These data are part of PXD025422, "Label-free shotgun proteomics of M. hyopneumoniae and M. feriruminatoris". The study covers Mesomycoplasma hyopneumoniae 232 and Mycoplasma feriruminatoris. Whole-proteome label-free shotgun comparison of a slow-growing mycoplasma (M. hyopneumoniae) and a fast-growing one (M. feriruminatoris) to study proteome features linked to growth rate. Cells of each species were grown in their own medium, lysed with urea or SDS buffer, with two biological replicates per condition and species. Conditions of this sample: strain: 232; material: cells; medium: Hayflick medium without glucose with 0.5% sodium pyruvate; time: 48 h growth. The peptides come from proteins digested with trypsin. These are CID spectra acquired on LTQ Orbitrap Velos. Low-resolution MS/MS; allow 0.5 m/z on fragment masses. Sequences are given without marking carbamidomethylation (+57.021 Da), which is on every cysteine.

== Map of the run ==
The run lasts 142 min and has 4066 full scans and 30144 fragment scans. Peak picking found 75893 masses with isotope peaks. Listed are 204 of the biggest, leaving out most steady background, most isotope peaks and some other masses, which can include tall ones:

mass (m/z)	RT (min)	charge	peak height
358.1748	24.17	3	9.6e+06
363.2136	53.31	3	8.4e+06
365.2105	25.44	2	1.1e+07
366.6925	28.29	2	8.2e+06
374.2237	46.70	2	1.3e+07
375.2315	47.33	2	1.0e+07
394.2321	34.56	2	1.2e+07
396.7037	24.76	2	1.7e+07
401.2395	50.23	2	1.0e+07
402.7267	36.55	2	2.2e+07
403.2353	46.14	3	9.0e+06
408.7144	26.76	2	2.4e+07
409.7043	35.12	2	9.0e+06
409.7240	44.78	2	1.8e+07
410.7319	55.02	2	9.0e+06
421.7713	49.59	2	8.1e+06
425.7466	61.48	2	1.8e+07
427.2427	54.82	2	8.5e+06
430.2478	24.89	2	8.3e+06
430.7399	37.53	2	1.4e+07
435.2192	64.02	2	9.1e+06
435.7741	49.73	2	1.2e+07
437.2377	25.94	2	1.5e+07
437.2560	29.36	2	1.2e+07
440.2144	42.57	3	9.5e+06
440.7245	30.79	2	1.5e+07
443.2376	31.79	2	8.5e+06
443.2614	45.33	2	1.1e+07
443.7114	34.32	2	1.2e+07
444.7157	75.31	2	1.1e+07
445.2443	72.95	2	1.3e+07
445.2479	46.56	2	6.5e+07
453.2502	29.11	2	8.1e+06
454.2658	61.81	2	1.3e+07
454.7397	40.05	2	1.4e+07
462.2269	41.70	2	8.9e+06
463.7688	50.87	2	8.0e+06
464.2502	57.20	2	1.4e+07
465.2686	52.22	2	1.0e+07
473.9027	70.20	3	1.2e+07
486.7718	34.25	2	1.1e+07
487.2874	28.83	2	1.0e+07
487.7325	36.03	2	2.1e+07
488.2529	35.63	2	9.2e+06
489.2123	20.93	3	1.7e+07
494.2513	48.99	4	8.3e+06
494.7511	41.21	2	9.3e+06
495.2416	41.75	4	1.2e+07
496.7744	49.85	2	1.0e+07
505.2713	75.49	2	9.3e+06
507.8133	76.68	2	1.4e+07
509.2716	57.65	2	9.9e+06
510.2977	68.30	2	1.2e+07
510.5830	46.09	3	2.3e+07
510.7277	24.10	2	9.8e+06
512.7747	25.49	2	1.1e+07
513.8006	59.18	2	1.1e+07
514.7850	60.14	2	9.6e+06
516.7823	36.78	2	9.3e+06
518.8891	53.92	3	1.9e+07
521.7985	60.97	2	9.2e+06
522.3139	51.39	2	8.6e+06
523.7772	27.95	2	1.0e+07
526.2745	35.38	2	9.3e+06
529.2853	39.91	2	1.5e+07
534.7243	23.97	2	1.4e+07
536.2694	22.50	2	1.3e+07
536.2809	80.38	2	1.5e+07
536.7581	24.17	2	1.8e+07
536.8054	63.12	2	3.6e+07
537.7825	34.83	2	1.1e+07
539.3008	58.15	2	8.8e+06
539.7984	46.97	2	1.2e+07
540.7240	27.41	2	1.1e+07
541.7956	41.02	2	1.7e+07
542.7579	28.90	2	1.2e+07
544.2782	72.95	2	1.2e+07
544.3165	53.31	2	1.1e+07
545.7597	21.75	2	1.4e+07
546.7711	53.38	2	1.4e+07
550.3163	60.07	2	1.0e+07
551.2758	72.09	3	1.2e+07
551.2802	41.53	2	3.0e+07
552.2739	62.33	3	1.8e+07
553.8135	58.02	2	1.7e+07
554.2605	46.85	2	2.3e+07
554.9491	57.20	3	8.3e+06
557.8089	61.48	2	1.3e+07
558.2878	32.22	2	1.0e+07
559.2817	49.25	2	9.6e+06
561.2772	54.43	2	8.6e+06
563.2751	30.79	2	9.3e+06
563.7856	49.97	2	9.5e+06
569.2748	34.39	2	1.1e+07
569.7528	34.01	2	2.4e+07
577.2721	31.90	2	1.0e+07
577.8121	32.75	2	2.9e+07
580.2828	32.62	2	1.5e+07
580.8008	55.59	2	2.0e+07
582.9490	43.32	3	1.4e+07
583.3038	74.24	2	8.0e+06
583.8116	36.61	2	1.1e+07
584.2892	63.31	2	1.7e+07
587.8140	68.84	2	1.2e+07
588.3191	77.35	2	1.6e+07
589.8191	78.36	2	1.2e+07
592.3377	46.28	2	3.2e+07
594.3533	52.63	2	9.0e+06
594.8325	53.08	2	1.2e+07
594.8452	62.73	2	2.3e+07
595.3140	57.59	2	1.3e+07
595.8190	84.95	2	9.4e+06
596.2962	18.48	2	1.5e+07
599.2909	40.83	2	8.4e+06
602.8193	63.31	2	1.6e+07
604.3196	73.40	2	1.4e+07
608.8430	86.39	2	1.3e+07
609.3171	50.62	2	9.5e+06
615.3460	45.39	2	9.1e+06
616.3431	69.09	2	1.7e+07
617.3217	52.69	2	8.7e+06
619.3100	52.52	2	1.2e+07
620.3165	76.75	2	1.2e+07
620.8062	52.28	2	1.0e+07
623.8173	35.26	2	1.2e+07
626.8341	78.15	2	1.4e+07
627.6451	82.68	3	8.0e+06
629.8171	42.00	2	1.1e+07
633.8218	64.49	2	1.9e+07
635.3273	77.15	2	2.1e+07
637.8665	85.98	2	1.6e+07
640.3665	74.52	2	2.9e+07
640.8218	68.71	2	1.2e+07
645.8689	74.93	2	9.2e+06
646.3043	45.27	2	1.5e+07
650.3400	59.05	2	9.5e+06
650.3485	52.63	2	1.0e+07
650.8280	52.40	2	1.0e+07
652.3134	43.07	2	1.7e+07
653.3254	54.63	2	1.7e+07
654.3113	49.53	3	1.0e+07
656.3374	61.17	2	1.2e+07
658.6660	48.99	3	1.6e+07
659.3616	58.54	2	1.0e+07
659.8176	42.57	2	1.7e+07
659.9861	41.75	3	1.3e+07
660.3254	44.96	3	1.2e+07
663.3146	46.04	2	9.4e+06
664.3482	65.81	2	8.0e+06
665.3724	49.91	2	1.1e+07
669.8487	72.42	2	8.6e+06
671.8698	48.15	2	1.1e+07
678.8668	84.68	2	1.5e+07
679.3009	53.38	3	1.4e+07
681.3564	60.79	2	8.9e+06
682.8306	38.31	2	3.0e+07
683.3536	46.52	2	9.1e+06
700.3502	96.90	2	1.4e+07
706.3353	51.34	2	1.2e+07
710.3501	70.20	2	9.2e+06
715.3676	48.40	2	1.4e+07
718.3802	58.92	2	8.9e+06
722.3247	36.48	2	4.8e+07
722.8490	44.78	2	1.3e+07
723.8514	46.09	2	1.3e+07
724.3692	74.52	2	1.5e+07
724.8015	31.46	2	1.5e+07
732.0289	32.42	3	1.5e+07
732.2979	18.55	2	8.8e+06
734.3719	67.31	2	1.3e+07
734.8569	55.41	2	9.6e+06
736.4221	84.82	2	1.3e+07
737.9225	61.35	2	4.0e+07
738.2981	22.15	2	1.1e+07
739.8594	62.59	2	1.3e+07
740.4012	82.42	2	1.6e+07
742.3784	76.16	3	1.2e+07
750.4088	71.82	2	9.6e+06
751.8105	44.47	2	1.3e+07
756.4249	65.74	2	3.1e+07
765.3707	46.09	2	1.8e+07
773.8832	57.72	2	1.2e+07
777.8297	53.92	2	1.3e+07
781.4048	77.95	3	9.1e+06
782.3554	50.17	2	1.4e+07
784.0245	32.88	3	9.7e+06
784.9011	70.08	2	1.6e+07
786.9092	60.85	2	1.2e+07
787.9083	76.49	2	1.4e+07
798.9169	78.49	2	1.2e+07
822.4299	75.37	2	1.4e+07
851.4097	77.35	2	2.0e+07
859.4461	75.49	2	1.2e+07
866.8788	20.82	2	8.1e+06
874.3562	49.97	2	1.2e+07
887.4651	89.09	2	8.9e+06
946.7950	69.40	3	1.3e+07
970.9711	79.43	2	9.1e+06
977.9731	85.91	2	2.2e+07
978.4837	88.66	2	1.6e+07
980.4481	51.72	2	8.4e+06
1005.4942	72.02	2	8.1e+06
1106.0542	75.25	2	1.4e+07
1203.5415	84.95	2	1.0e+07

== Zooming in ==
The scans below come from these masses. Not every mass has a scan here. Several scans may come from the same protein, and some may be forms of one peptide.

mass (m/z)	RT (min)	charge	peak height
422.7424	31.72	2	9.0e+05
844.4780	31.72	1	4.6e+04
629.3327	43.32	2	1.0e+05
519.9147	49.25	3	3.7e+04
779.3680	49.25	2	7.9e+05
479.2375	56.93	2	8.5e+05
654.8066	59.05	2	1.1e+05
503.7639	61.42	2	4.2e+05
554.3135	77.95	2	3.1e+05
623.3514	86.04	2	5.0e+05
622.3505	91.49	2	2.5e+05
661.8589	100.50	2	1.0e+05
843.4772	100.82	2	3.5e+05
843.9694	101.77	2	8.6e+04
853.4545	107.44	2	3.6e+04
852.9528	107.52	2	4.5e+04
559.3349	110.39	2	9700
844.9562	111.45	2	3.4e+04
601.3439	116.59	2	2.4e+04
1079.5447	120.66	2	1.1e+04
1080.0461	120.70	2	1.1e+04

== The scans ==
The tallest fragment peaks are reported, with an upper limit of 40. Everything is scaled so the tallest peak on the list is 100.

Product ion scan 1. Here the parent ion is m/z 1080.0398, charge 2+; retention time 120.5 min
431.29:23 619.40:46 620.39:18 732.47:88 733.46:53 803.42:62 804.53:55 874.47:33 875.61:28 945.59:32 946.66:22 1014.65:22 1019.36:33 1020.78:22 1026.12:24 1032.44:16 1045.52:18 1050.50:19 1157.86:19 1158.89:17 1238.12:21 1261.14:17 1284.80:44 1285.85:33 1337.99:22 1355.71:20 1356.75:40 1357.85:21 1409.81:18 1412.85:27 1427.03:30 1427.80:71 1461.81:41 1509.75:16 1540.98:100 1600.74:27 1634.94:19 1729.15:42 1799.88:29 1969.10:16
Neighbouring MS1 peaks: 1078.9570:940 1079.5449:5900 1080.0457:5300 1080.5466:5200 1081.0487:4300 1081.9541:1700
Top hit: no peptide assigned

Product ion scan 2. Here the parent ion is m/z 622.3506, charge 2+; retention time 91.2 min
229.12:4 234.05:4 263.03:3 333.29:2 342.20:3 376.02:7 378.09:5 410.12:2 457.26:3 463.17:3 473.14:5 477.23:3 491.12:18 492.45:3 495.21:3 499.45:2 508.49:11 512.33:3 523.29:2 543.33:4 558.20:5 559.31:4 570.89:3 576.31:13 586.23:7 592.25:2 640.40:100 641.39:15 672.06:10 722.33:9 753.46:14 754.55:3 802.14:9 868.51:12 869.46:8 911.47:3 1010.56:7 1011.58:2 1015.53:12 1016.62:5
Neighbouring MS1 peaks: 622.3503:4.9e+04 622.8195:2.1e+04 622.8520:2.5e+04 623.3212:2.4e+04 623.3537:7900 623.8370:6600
Top hit: LDFDLPPLVSK
Posterior probability: 0.99
Peak identities:
- 640.40: y6
- 491.12: b4
- 641.39: y6 M+1
- 753.46: y7
- 576.31: a5
- 1015.53: y9
- 868.51: y8
- 508.49: y9^2
- 869.46: y8 M+1
- 586.23: b5-H2O
- 376.02: b3
- 1010.56: b9
- 473.14: b4-H2O
- 1016.62: y9 M+1
- 229.12: b2
- 234.05: y2
- 543.33: y5
- 463.17: a4
- 754.55: y7 M+1
- 911.47: b8
- 333.29: y3
- 1011.58: b9 M+1

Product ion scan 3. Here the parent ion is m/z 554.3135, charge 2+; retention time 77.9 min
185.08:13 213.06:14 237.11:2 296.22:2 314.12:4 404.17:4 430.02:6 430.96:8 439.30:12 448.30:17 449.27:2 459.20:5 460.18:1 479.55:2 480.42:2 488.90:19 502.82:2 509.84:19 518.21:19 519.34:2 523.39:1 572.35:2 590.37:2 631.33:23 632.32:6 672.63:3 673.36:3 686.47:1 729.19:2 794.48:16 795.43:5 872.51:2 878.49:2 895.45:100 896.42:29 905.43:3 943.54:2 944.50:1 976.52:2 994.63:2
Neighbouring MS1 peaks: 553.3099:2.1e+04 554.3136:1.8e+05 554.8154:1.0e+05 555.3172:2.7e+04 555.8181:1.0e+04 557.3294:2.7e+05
Top hit: LVTYLNWAK
Posterior probability: 0.99
Peak identities:
- 895.45: y7
- 896.42: y7 M+1
- 631.33: y5
- 488.90: y8-H2O^2
- 518.21: y4
- 448.30: y7^2
- 794.48: y6
- 213.06: b2
- 185.08: a2
- 439.30: y7-H2O^2
- 632.32: y5 M+1
- 795.43: y6 M+1
- 459.20: b4-H2O
- 314.12: b3
- 404.17: y3
- 590.37: b5
- 943.54: b8-H2O
- 519.34: y4 M+1
- 878.49: y7-NH3
- 976.52: y8-H2O
- 572.35: b5-H2O

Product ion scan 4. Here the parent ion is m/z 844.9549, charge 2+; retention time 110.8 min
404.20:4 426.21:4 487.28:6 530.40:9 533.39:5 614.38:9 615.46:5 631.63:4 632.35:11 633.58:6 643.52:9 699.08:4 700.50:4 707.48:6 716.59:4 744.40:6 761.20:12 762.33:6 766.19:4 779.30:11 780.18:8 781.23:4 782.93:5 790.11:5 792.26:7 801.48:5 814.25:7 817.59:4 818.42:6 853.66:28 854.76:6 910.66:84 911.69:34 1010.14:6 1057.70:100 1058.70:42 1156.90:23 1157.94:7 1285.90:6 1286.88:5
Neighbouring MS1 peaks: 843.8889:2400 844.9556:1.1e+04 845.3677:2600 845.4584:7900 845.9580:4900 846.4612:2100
Top hit: MGSQEVFGPILEIIR
Posterior probability: 0.99
Peak identities:
- 1057.70: y9
- 910.66: y8
- 1058.70: y9 M+1
- 911.69: y8 M+1
- 853.66: y7
- 1156.90: y10
- 779.30: b7
- 632.35: b6
- 530.40: y4
- 643.52: y5
- 614.38: b6-H2O
- 1157.94: y10 M+1
- 707.48: y12^2
- 854.76: y7 M+1
- 818.42: b8-H2O
- 1285.90: y11
- 533.39: b5
- 1286.88: y11 M+1
- 404.20: b4

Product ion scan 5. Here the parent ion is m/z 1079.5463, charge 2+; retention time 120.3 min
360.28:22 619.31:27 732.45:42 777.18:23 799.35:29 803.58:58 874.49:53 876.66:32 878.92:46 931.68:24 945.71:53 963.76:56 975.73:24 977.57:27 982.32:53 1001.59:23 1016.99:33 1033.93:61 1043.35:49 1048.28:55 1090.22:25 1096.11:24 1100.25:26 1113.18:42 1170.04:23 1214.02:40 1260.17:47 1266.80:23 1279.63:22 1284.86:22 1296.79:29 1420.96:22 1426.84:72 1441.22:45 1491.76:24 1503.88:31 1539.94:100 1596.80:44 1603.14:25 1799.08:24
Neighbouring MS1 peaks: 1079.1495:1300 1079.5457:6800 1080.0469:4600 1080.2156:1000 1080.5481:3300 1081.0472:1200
Top hit: DAPIETASSEVLAAALGMAGQR
Posterior probability: 0.90
Peak identities:
- 1539.94: b16
- 1426.84: b15
- 803.58: y8
- 874.49: y9
- 945.71: y10
- 1596.80: b17
- 732.45: y7
- 977.57: y20-H2O^2
- 619.31: y6
- 1799.08: b19
- 1001.59: b10
- 1266.80: b13-H2O
- 1284.86: b13
- 360.28: y3

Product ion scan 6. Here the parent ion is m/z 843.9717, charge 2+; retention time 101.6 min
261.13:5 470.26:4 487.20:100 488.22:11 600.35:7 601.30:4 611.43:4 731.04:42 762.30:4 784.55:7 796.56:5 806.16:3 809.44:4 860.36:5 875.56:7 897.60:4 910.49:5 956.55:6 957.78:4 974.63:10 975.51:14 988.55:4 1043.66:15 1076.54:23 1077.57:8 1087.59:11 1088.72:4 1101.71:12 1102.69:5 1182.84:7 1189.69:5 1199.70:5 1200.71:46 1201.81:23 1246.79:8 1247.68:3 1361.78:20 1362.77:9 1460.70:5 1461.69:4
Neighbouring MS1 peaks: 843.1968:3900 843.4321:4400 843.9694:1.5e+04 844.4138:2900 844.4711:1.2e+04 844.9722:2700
Top hit: ILVN[Deamidated]GITDFLIPENK
Posterior probability: 0.98
Peak identities:
- 487.20: y4
- 1200.71: b11
- 731.04: y13^2
- 1076.54: y9
- 1201.81: b11 M+1
- 1361.78: y12
- 975.51: y8
- 488.22: y4 M+1
- 1087.59: b10
- 974.63: b9
- 1362.77: y12 M+1
- 1077.57: y9 M+1
- 1246.79: y11
- 600.35: y5
- 956.55: b9-H2O
- 261.13: y2
- 860.36: y7
- 1460.70: y13
- 1189.69: y10
- 611.43: b6
- 809.44: b8-H2O
- 1088.72: b10 M+1
- 601.30: y5 M+1
- 1461.69: y13 M+1
- 1247.68: y11 M+1

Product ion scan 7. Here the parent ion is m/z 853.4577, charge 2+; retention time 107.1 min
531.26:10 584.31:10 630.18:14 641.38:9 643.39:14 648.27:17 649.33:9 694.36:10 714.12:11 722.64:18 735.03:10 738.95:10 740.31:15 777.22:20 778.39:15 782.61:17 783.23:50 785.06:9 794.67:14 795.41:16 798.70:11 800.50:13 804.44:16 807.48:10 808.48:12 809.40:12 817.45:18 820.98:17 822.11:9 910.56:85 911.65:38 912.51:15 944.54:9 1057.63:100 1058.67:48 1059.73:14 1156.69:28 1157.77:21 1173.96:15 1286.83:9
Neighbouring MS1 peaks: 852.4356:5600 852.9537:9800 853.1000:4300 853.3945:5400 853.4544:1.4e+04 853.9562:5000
Top hit: M[Oxidation]GSQEVFGPILEIIR via the M+1 peak
Posterior probability: 0.85
Peak identities:
- 1057.63: y9
- 910.56: y8
- 1058.67: y9 M+1
- 911.65: y8 M+1
- 1156.69: y10
- 1157.77: y10 M+1
- 777.22: b7-H2O
- 648.27: b6
- 795.41: b7
- 630.18: b6-H2O
- 643.39: y5
- 531.26: b5-H2O
- 649.33: b6 M+1

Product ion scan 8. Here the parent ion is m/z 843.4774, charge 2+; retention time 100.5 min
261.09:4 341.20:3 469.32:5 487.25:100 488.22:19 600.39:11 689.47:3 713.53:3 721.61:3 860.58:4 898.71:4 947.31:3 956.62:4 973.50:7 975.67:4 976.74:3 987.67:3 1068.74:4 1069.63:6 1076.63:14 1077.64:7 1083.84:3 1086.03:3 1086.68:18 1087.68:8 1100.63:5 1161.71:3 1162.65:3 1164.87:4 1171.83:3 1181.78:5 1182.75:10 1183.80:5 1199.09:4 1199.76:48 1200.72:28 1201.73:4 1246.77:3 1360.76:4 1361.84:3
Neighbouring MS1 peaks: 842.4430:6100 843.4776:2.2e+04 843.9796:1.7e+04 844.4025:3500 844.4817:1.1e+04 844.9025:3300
Against scan 6, this peptide measures about 0.99 Da lighter. Recurring here: scan 6's y2, y4, y5, y7, y8, y9 and y11.
Top hit: ILVNGITDFLIPENK
Posterior probability: 0.99
Peak identities:
- 487.25: y4
- 1199.76: b11
- 1200.72: b11 M+1
- 488.22: y4 M+1
- 1086.68: b10
- 1076.63: y9
- 600.39: y5
- 1182.75: b11-NH3
- 1087.68: b10 M+1
- 973.50: b9
- 1077.64: y9 M+1
- 1069.63: b10-NH3
- 1183.80: b11-NH3 M+1
- 1181.78: b11-H2O
- 975.67: y8
- 860.58: y7
- 261.09: y2
- 956.62: b9-NH3
- 1068.74: b10-H2O
- 1360.76: y12
- 1246.77: y11
- 713.53: y6
- 976.74: y8 M+1
- 1361.84: y12 M+1

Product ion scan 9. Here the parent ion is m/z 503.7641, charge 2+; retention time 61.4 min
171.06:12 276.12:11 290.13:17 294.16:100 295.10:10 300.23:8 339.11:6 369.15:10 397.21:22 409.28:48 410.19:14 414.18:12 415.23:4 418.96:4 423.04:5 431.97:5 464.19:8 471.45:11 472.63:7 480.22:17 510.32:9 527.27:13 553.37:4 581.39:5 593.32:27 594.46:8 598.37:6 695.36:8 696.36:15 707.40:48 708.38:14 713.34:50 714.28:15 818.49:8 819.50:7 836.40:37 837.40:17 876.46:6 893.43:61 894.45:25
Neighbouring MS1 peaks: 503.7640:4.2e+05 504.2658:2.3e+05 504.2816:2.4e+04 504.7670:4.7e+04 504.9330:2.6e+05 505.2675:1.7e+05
Top hit: LGENLADFK
Posterior probability: 0.99
Peak identities:
- 294.16: y2
- 893.43: y8
- 713.34: b7
- 409.28: y3
- 707.40: y6
- 836.40: y7
- 593.32: y5
- 894.45: y8 M+1
- 397.21: b4-NH3
- 837.40: y7 M+1
- 480.22: y4
- 714.28: b7 M+1
- 696.36: b7-NH3
- 708.38: y6 M+1
- 410.19: y3 M+1
- 527.27: b5
- 171.06: b2
- 414.18: b4
- 276.12: y2-H2O
- 510.32: b5-NH3
- 695.36: b7-H2O
- 300.23: b3
- 594.46: y5 M+1
- 818.49: y7-H2O
- 598.37: b6
- 876.46: y8-NH3
- 581.39: b6-NH3
- 418.96: y7^2
- 415.23: b4 M+1

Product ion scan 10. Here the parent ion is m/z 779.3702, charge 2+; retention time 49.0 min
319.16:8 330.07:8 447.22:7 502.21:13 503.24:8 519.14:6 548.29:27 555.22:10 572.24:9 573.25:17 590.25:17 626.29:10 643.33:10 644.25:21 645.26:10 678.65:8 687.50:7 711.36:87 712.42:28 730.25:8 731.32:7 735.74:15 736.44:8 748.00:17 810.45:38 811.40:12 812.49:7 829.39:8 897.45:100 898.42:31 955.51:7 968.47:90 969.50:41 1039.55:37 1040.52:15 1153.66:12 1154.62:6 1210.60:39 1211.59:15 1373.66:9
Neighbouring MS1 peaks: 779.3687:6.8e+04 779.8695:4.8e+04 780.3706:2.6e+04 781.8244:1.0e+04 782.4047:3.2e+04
Top hit: SPYGNAASVYTQSGR
Posterior probability: 0.99
Peak identities:
- 897.45: y8
- 968.47: y9
- 711.36: y6
- 969.50: y9 M+1
- 1210.60: y12
- 810.45: y7
- 1039.55: y10
- 898.42: y8 M+1
- 712.42: y6 M+1
- 548.29: y5
- 644.25: b7-NH3
- 590.25: b6
- 573.25: b6-NH3
- 1211.59: y12 M+1
- 1040.52: y10 M+1
- 735.74: y14^2
- 502.21: b5-NH3
- 1153.66: y11
- 811.40: y7 M+1
- 643.33: b7-H2O
- 645.26: b7-NH3 M+1
- 1373.66: y13
- 572.24: b6-H2O
- 319.16: y3
- 330.07: b3-H2O
- 730.25: b8-H2O
- 829.39: b9-H2O
- 447.22: y4
- 687.50: y13^2
- 1154.62: y11 M+1
- 519.14: b5

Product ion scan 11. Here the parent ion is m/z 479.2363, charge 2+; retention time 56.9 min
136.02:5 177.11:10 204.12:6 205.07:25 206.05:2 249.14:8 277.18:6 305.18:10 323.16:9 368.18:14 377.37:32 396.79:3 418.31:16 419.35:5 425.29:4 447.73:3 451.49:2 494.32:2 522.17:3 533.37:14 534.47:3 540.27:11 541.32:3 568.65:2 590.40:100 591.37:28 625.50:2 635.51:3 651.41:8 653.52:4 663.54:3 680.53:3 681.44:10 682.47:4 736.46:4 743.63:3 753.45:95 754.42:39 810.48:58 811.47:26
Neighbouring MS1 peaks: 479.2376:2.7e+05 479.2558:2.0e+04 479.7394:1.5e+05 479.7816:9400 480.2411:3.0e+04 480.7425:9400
Top hit: FGYGDITGK
Posterior probability: 0.99
Peak identities:
- 590.40: y6
- 753.45: y7
- 810.48: y8
- 377.37: y7^2
- 591.37: y6 M+1
- 811.47: b8
- 205.07: b2
- 418.31: y4
- 368.18: b3
- 533.37: y5
- 540.27: b5
- 305.18: y3
- 177.11: a2
- 204.12: y2
- 136.02: imm Y
- 419.35: y4 M+1
- 425.29: b4
- 534.47: y5 M+1
- 522.17: b5-H2O
- 541.32: b5 M+1

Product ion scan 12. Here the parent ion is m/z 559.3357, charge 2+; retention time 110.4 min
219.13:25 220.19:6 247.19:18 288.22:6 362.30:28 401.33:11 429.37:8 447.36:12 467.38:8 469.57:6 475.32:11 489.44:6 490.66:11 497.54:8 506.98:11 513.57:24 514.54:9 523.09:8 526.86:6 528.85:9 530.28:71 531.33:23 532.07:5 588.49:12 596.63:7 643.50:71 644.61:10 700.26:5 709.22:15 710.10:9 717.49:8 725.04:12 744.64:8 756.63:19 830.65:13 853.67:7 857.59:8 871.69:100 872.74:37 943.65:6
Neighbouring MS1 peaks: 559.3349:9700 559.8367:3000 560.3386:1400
Top hit: FVDLIELLR
Posterior probability: 0.99
Peak identities:
- 871.69: y7
- 530.28: y4
- 643.50: y5
- 872.74: y7 M+1
- 362.30: b3
- 219.13: a2
- 531.33: y4 M+1
- 756.63: y6
- 247.19: b2
- 830.65: b7
- 588.49: b5
- 447.36: a4
- 475.32: b4
- 401.33: y3
- 644.61: y5 M+1
- 717.49: b6
- 853.67: y7-H2O
- 288.22: y2
- 943.65: b8

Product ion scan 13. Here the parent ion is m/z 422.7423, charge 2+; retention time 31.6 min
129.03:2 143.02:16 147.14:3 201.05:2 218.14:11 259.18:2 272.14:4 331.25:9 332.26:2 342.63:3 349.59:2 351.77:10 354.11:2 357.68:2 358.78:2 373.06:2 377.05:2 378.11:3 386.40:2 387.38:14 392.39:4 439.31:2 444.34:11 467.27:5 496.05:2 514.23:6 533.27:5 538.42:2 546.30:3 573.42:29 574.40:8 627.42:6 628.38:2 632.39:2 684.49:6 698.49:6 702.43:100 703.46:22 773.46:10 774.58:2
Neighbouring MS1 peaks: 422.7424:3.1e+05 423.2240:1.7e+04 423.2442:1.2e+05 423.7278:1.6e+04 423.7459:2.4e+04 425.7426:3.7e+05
Top hit: AAEEIIAK
Posterior probability: 0.99
Peak identities:
- 702.43: y6
- 573.42: y5
- 703.46: y6 M+1
- 143.02: b2
- 387.38: y7^2
- 444.34: y4
- 218.14: y2
- 351.77: y6^2
- 773.46: y7
- 331.25: y3
- 574.40: y5 M+1
- 627.42: b6
- 698.49: b7
- 684.49: y6-H2O
- 514.23: b5
- 272.14: b3
- 147.14: y1
- 628.38: b6 M+1
- 774.58: y7 M+1

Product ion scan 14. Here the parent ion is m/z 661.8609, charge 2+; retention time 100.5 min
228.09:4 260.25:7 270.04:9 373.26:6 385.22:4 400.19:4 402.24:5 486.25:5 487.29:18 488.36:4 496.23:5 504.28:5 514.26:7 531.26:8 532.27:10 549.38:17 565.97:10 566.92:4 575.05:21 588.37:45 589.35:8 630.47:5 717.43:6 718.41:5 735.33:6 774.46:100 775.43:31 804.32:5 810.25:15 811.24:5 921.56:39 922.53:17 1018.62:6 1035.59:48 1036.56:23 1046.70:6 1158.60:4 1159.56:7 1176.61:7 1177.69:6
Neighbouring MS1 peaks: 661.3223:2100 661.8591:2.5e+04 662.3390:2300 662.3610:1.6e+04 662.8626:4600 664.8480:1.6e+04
Top hit: SSINFWTNLIK
Posterior probability: 0.99
Peak identities:
- 774.46: y6
- 1035.59: y8
- 588.37: y5
- 921.56: y7
- 775.43: y6 M+1
- 1036.56: y8 M+1
- 575.05: y9^2
- 487.29: y4
- 922.53: y7 M+1
- 549.38: b5
- 532.27: b5-NH3
- 565.97: y9-H2O^2
- 270.04: b3-H2O
- 531.26: b5-H2O
- 589.35: y5 M+1
- 1176.61: b10
- 1159.56: b10-NH3
- 1177.69: b10 M+1
- 717.43: b6-H2O
- 373.26: y3
- 1018.62: y8-NH3
- 735.33: b6
- 402.24: b4
- 1158.60: b10-H2O
- 385.22: b4-NH3
- 488.36: y4 M+1

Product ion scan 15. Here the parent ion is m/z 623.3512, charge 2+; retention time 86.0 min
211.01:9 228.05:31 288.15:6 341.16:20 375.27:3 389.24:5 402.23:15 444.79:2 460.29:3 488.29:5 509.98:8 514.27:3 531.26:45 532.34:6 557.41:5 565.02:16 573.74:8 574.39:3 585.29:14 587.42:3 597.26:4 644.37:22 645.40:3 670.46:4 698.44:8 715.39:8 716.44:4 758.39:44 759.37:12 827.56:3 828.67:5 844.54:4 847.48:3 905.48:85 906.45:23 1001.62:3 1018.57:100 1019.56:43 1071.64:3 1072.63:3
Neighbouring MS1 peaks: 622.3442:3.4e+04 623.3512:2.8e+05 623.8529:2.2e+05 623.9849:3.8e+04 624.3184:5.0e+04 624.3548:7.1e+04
Top hit: VQIFNLENLR
Posterior probability: 0.99
Peak identities:
- 1018.57: y8
- 905.48: y7
- 531.26: y4
- 758.39: y6
- 1019.56: y8 M+1
- 228.05: b2
- 906.45: y7 M+1
- 644.37: y5
- 341.16: b3
- 565.02: y9-H2O^2
- 402.23: y3
- 585.29: b5-NH3
- 759.37: y6 M+1
- 211.01: b2-NH3
- 715.39: b6
- 698.44: b6-NH3
- 509.98: y8^2
- 573.74: y9^2
- 532.34: y4 M+1
- 288.15: y2
- 488.29: b4
- 844.54: b7
- 716.44: b6 M+1
- 645.40: y5 M+1
- 1001.62: y8-NH3
- 460.29: a4
- 1071.64: b9
- 514.27: y4-NH3

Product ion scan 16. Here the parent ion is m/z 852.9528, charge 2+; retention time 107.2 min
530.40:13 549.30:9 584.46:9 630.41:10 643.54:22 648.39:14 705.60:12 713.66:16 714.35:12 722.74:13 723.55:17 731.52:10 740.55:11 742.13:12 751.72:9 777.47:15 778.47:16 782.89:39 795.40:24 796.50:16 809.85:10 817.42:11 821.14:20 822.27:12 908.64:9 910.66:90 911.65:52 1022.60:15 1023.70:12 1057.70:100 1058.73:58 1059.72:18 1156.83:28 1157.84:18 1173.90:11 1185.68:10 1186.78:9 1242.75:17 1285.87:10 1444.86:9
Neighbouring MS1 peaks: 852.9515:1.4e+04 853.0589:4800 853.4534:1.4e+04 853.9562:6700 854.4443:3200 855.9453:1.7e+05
Relative to scan 4, the neutral mass is about 16.00 Da heavier. The peaks in common include that scan's y4, y5, y8, y9, y10 and y11. Shifted by that mass: scan 4's b5 to 549.30, b6 to 648.39, b7 to 795.40.
Top hit: M[Oxidation]GSQEVFGPILEIIR
Posterior probability: 0.90
Peak identities:
- 1057.70: y9
- 910.66: y8
- 1058.73: y9 M+1
- 911.65: y8 M+1
- 1156.83: y10
- 795.40: b7
- 643.54: y5
- 1157.84: y10 M+1
- 796.50: b7 M+1
- 778.47: b7-NH3
- 777.47: b7-H2O
- 648.39: b6
- 530.40: y4
- 742.13: y13-H2O^2
- 1285.87: y11
- 630.41: b6-H2O
- 549.30: b5

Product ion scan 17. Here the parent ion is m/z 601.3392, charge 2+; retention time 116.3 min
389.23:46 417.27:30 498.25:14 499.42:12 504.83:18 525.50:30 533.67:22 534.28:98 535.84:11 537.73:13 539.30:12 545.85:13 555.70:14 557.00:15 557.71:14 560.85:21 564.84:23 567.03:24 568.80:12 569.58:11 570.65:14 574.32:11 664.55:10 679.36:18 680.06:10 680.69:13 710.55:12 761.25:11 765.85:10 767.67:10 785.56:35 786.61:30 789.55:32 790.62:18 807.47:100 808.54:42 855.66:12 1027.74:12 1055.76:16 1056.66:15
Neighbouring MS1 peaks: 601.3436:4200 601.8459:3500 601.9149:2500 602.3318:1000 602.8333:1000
Top hit: no confident match

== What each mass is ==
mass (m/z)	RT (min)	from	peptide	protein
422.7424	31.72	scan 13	AAEEIIAK	mmsA
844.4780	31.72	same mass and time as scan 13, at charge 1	AAEEIIAK	mmsA
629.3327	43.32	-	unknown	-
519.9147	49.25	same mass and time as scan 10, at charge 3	SPYGNAASVYTQSGR	mmsA
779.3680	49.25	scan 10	SPYGNAASVYTQSGR	mmsA
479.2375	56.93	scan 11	FGYGDITGK	mmsA
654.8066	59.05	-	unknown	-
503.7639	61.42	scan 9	LGENLADFK	mhp124
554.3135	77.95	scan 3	LVTYLNWAK	mmsA
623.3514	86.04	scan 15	VQIFNLENLR	mhp124
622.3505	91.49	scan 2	LDFDLPPLVSK	mmsA
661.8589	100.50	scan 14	SSINFWTNLIK	mmsA
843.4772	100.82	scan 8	ILVNGITDFLIPENK	mmsA
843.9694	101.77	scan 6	ILVN[Deamidated]GITDFLIPENK	mmsA
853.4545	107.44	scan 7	M[Oxidation]GSQEVFGPILEIIR via the M+1 peak	mmsA
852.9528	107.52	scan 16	M[Oxidation]GSQEVFGPILEIIR	mmsA
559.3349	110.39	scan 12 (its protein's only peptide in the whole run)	FVDLIELLR	mhp409 (rests on one peptide)
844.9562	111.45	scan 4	MGSQEVFGPILEIIR	mmsA
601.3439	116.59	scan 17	unknown	-
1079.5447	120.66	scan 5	DAPIETASSEVLAAALGMAGQR	mmsA
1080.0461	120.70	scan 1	unknown	-

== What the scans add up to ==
- Scans 2, 3, 4, 5, 6, 7, 8, 10, 11, 13, 14 and 16: 9 peptides of methylmalonate-semialdehyde dehydrogenase (CoA acylating) (mmsA, Q601P8, Mesomycoplasma hyopneumoniae). These scans cover residues 262-283, 312-322, 328-336, 342-356, 376-390, 404-426 and 455-474 of its 489 residues.
- Scans 9 and 15: 2 peptides of Uncharacterized protein (mhp124, Q601S7, Mesomycoplasma hyopneumoniae). These scans cover residues 79-97 of its 111 residues.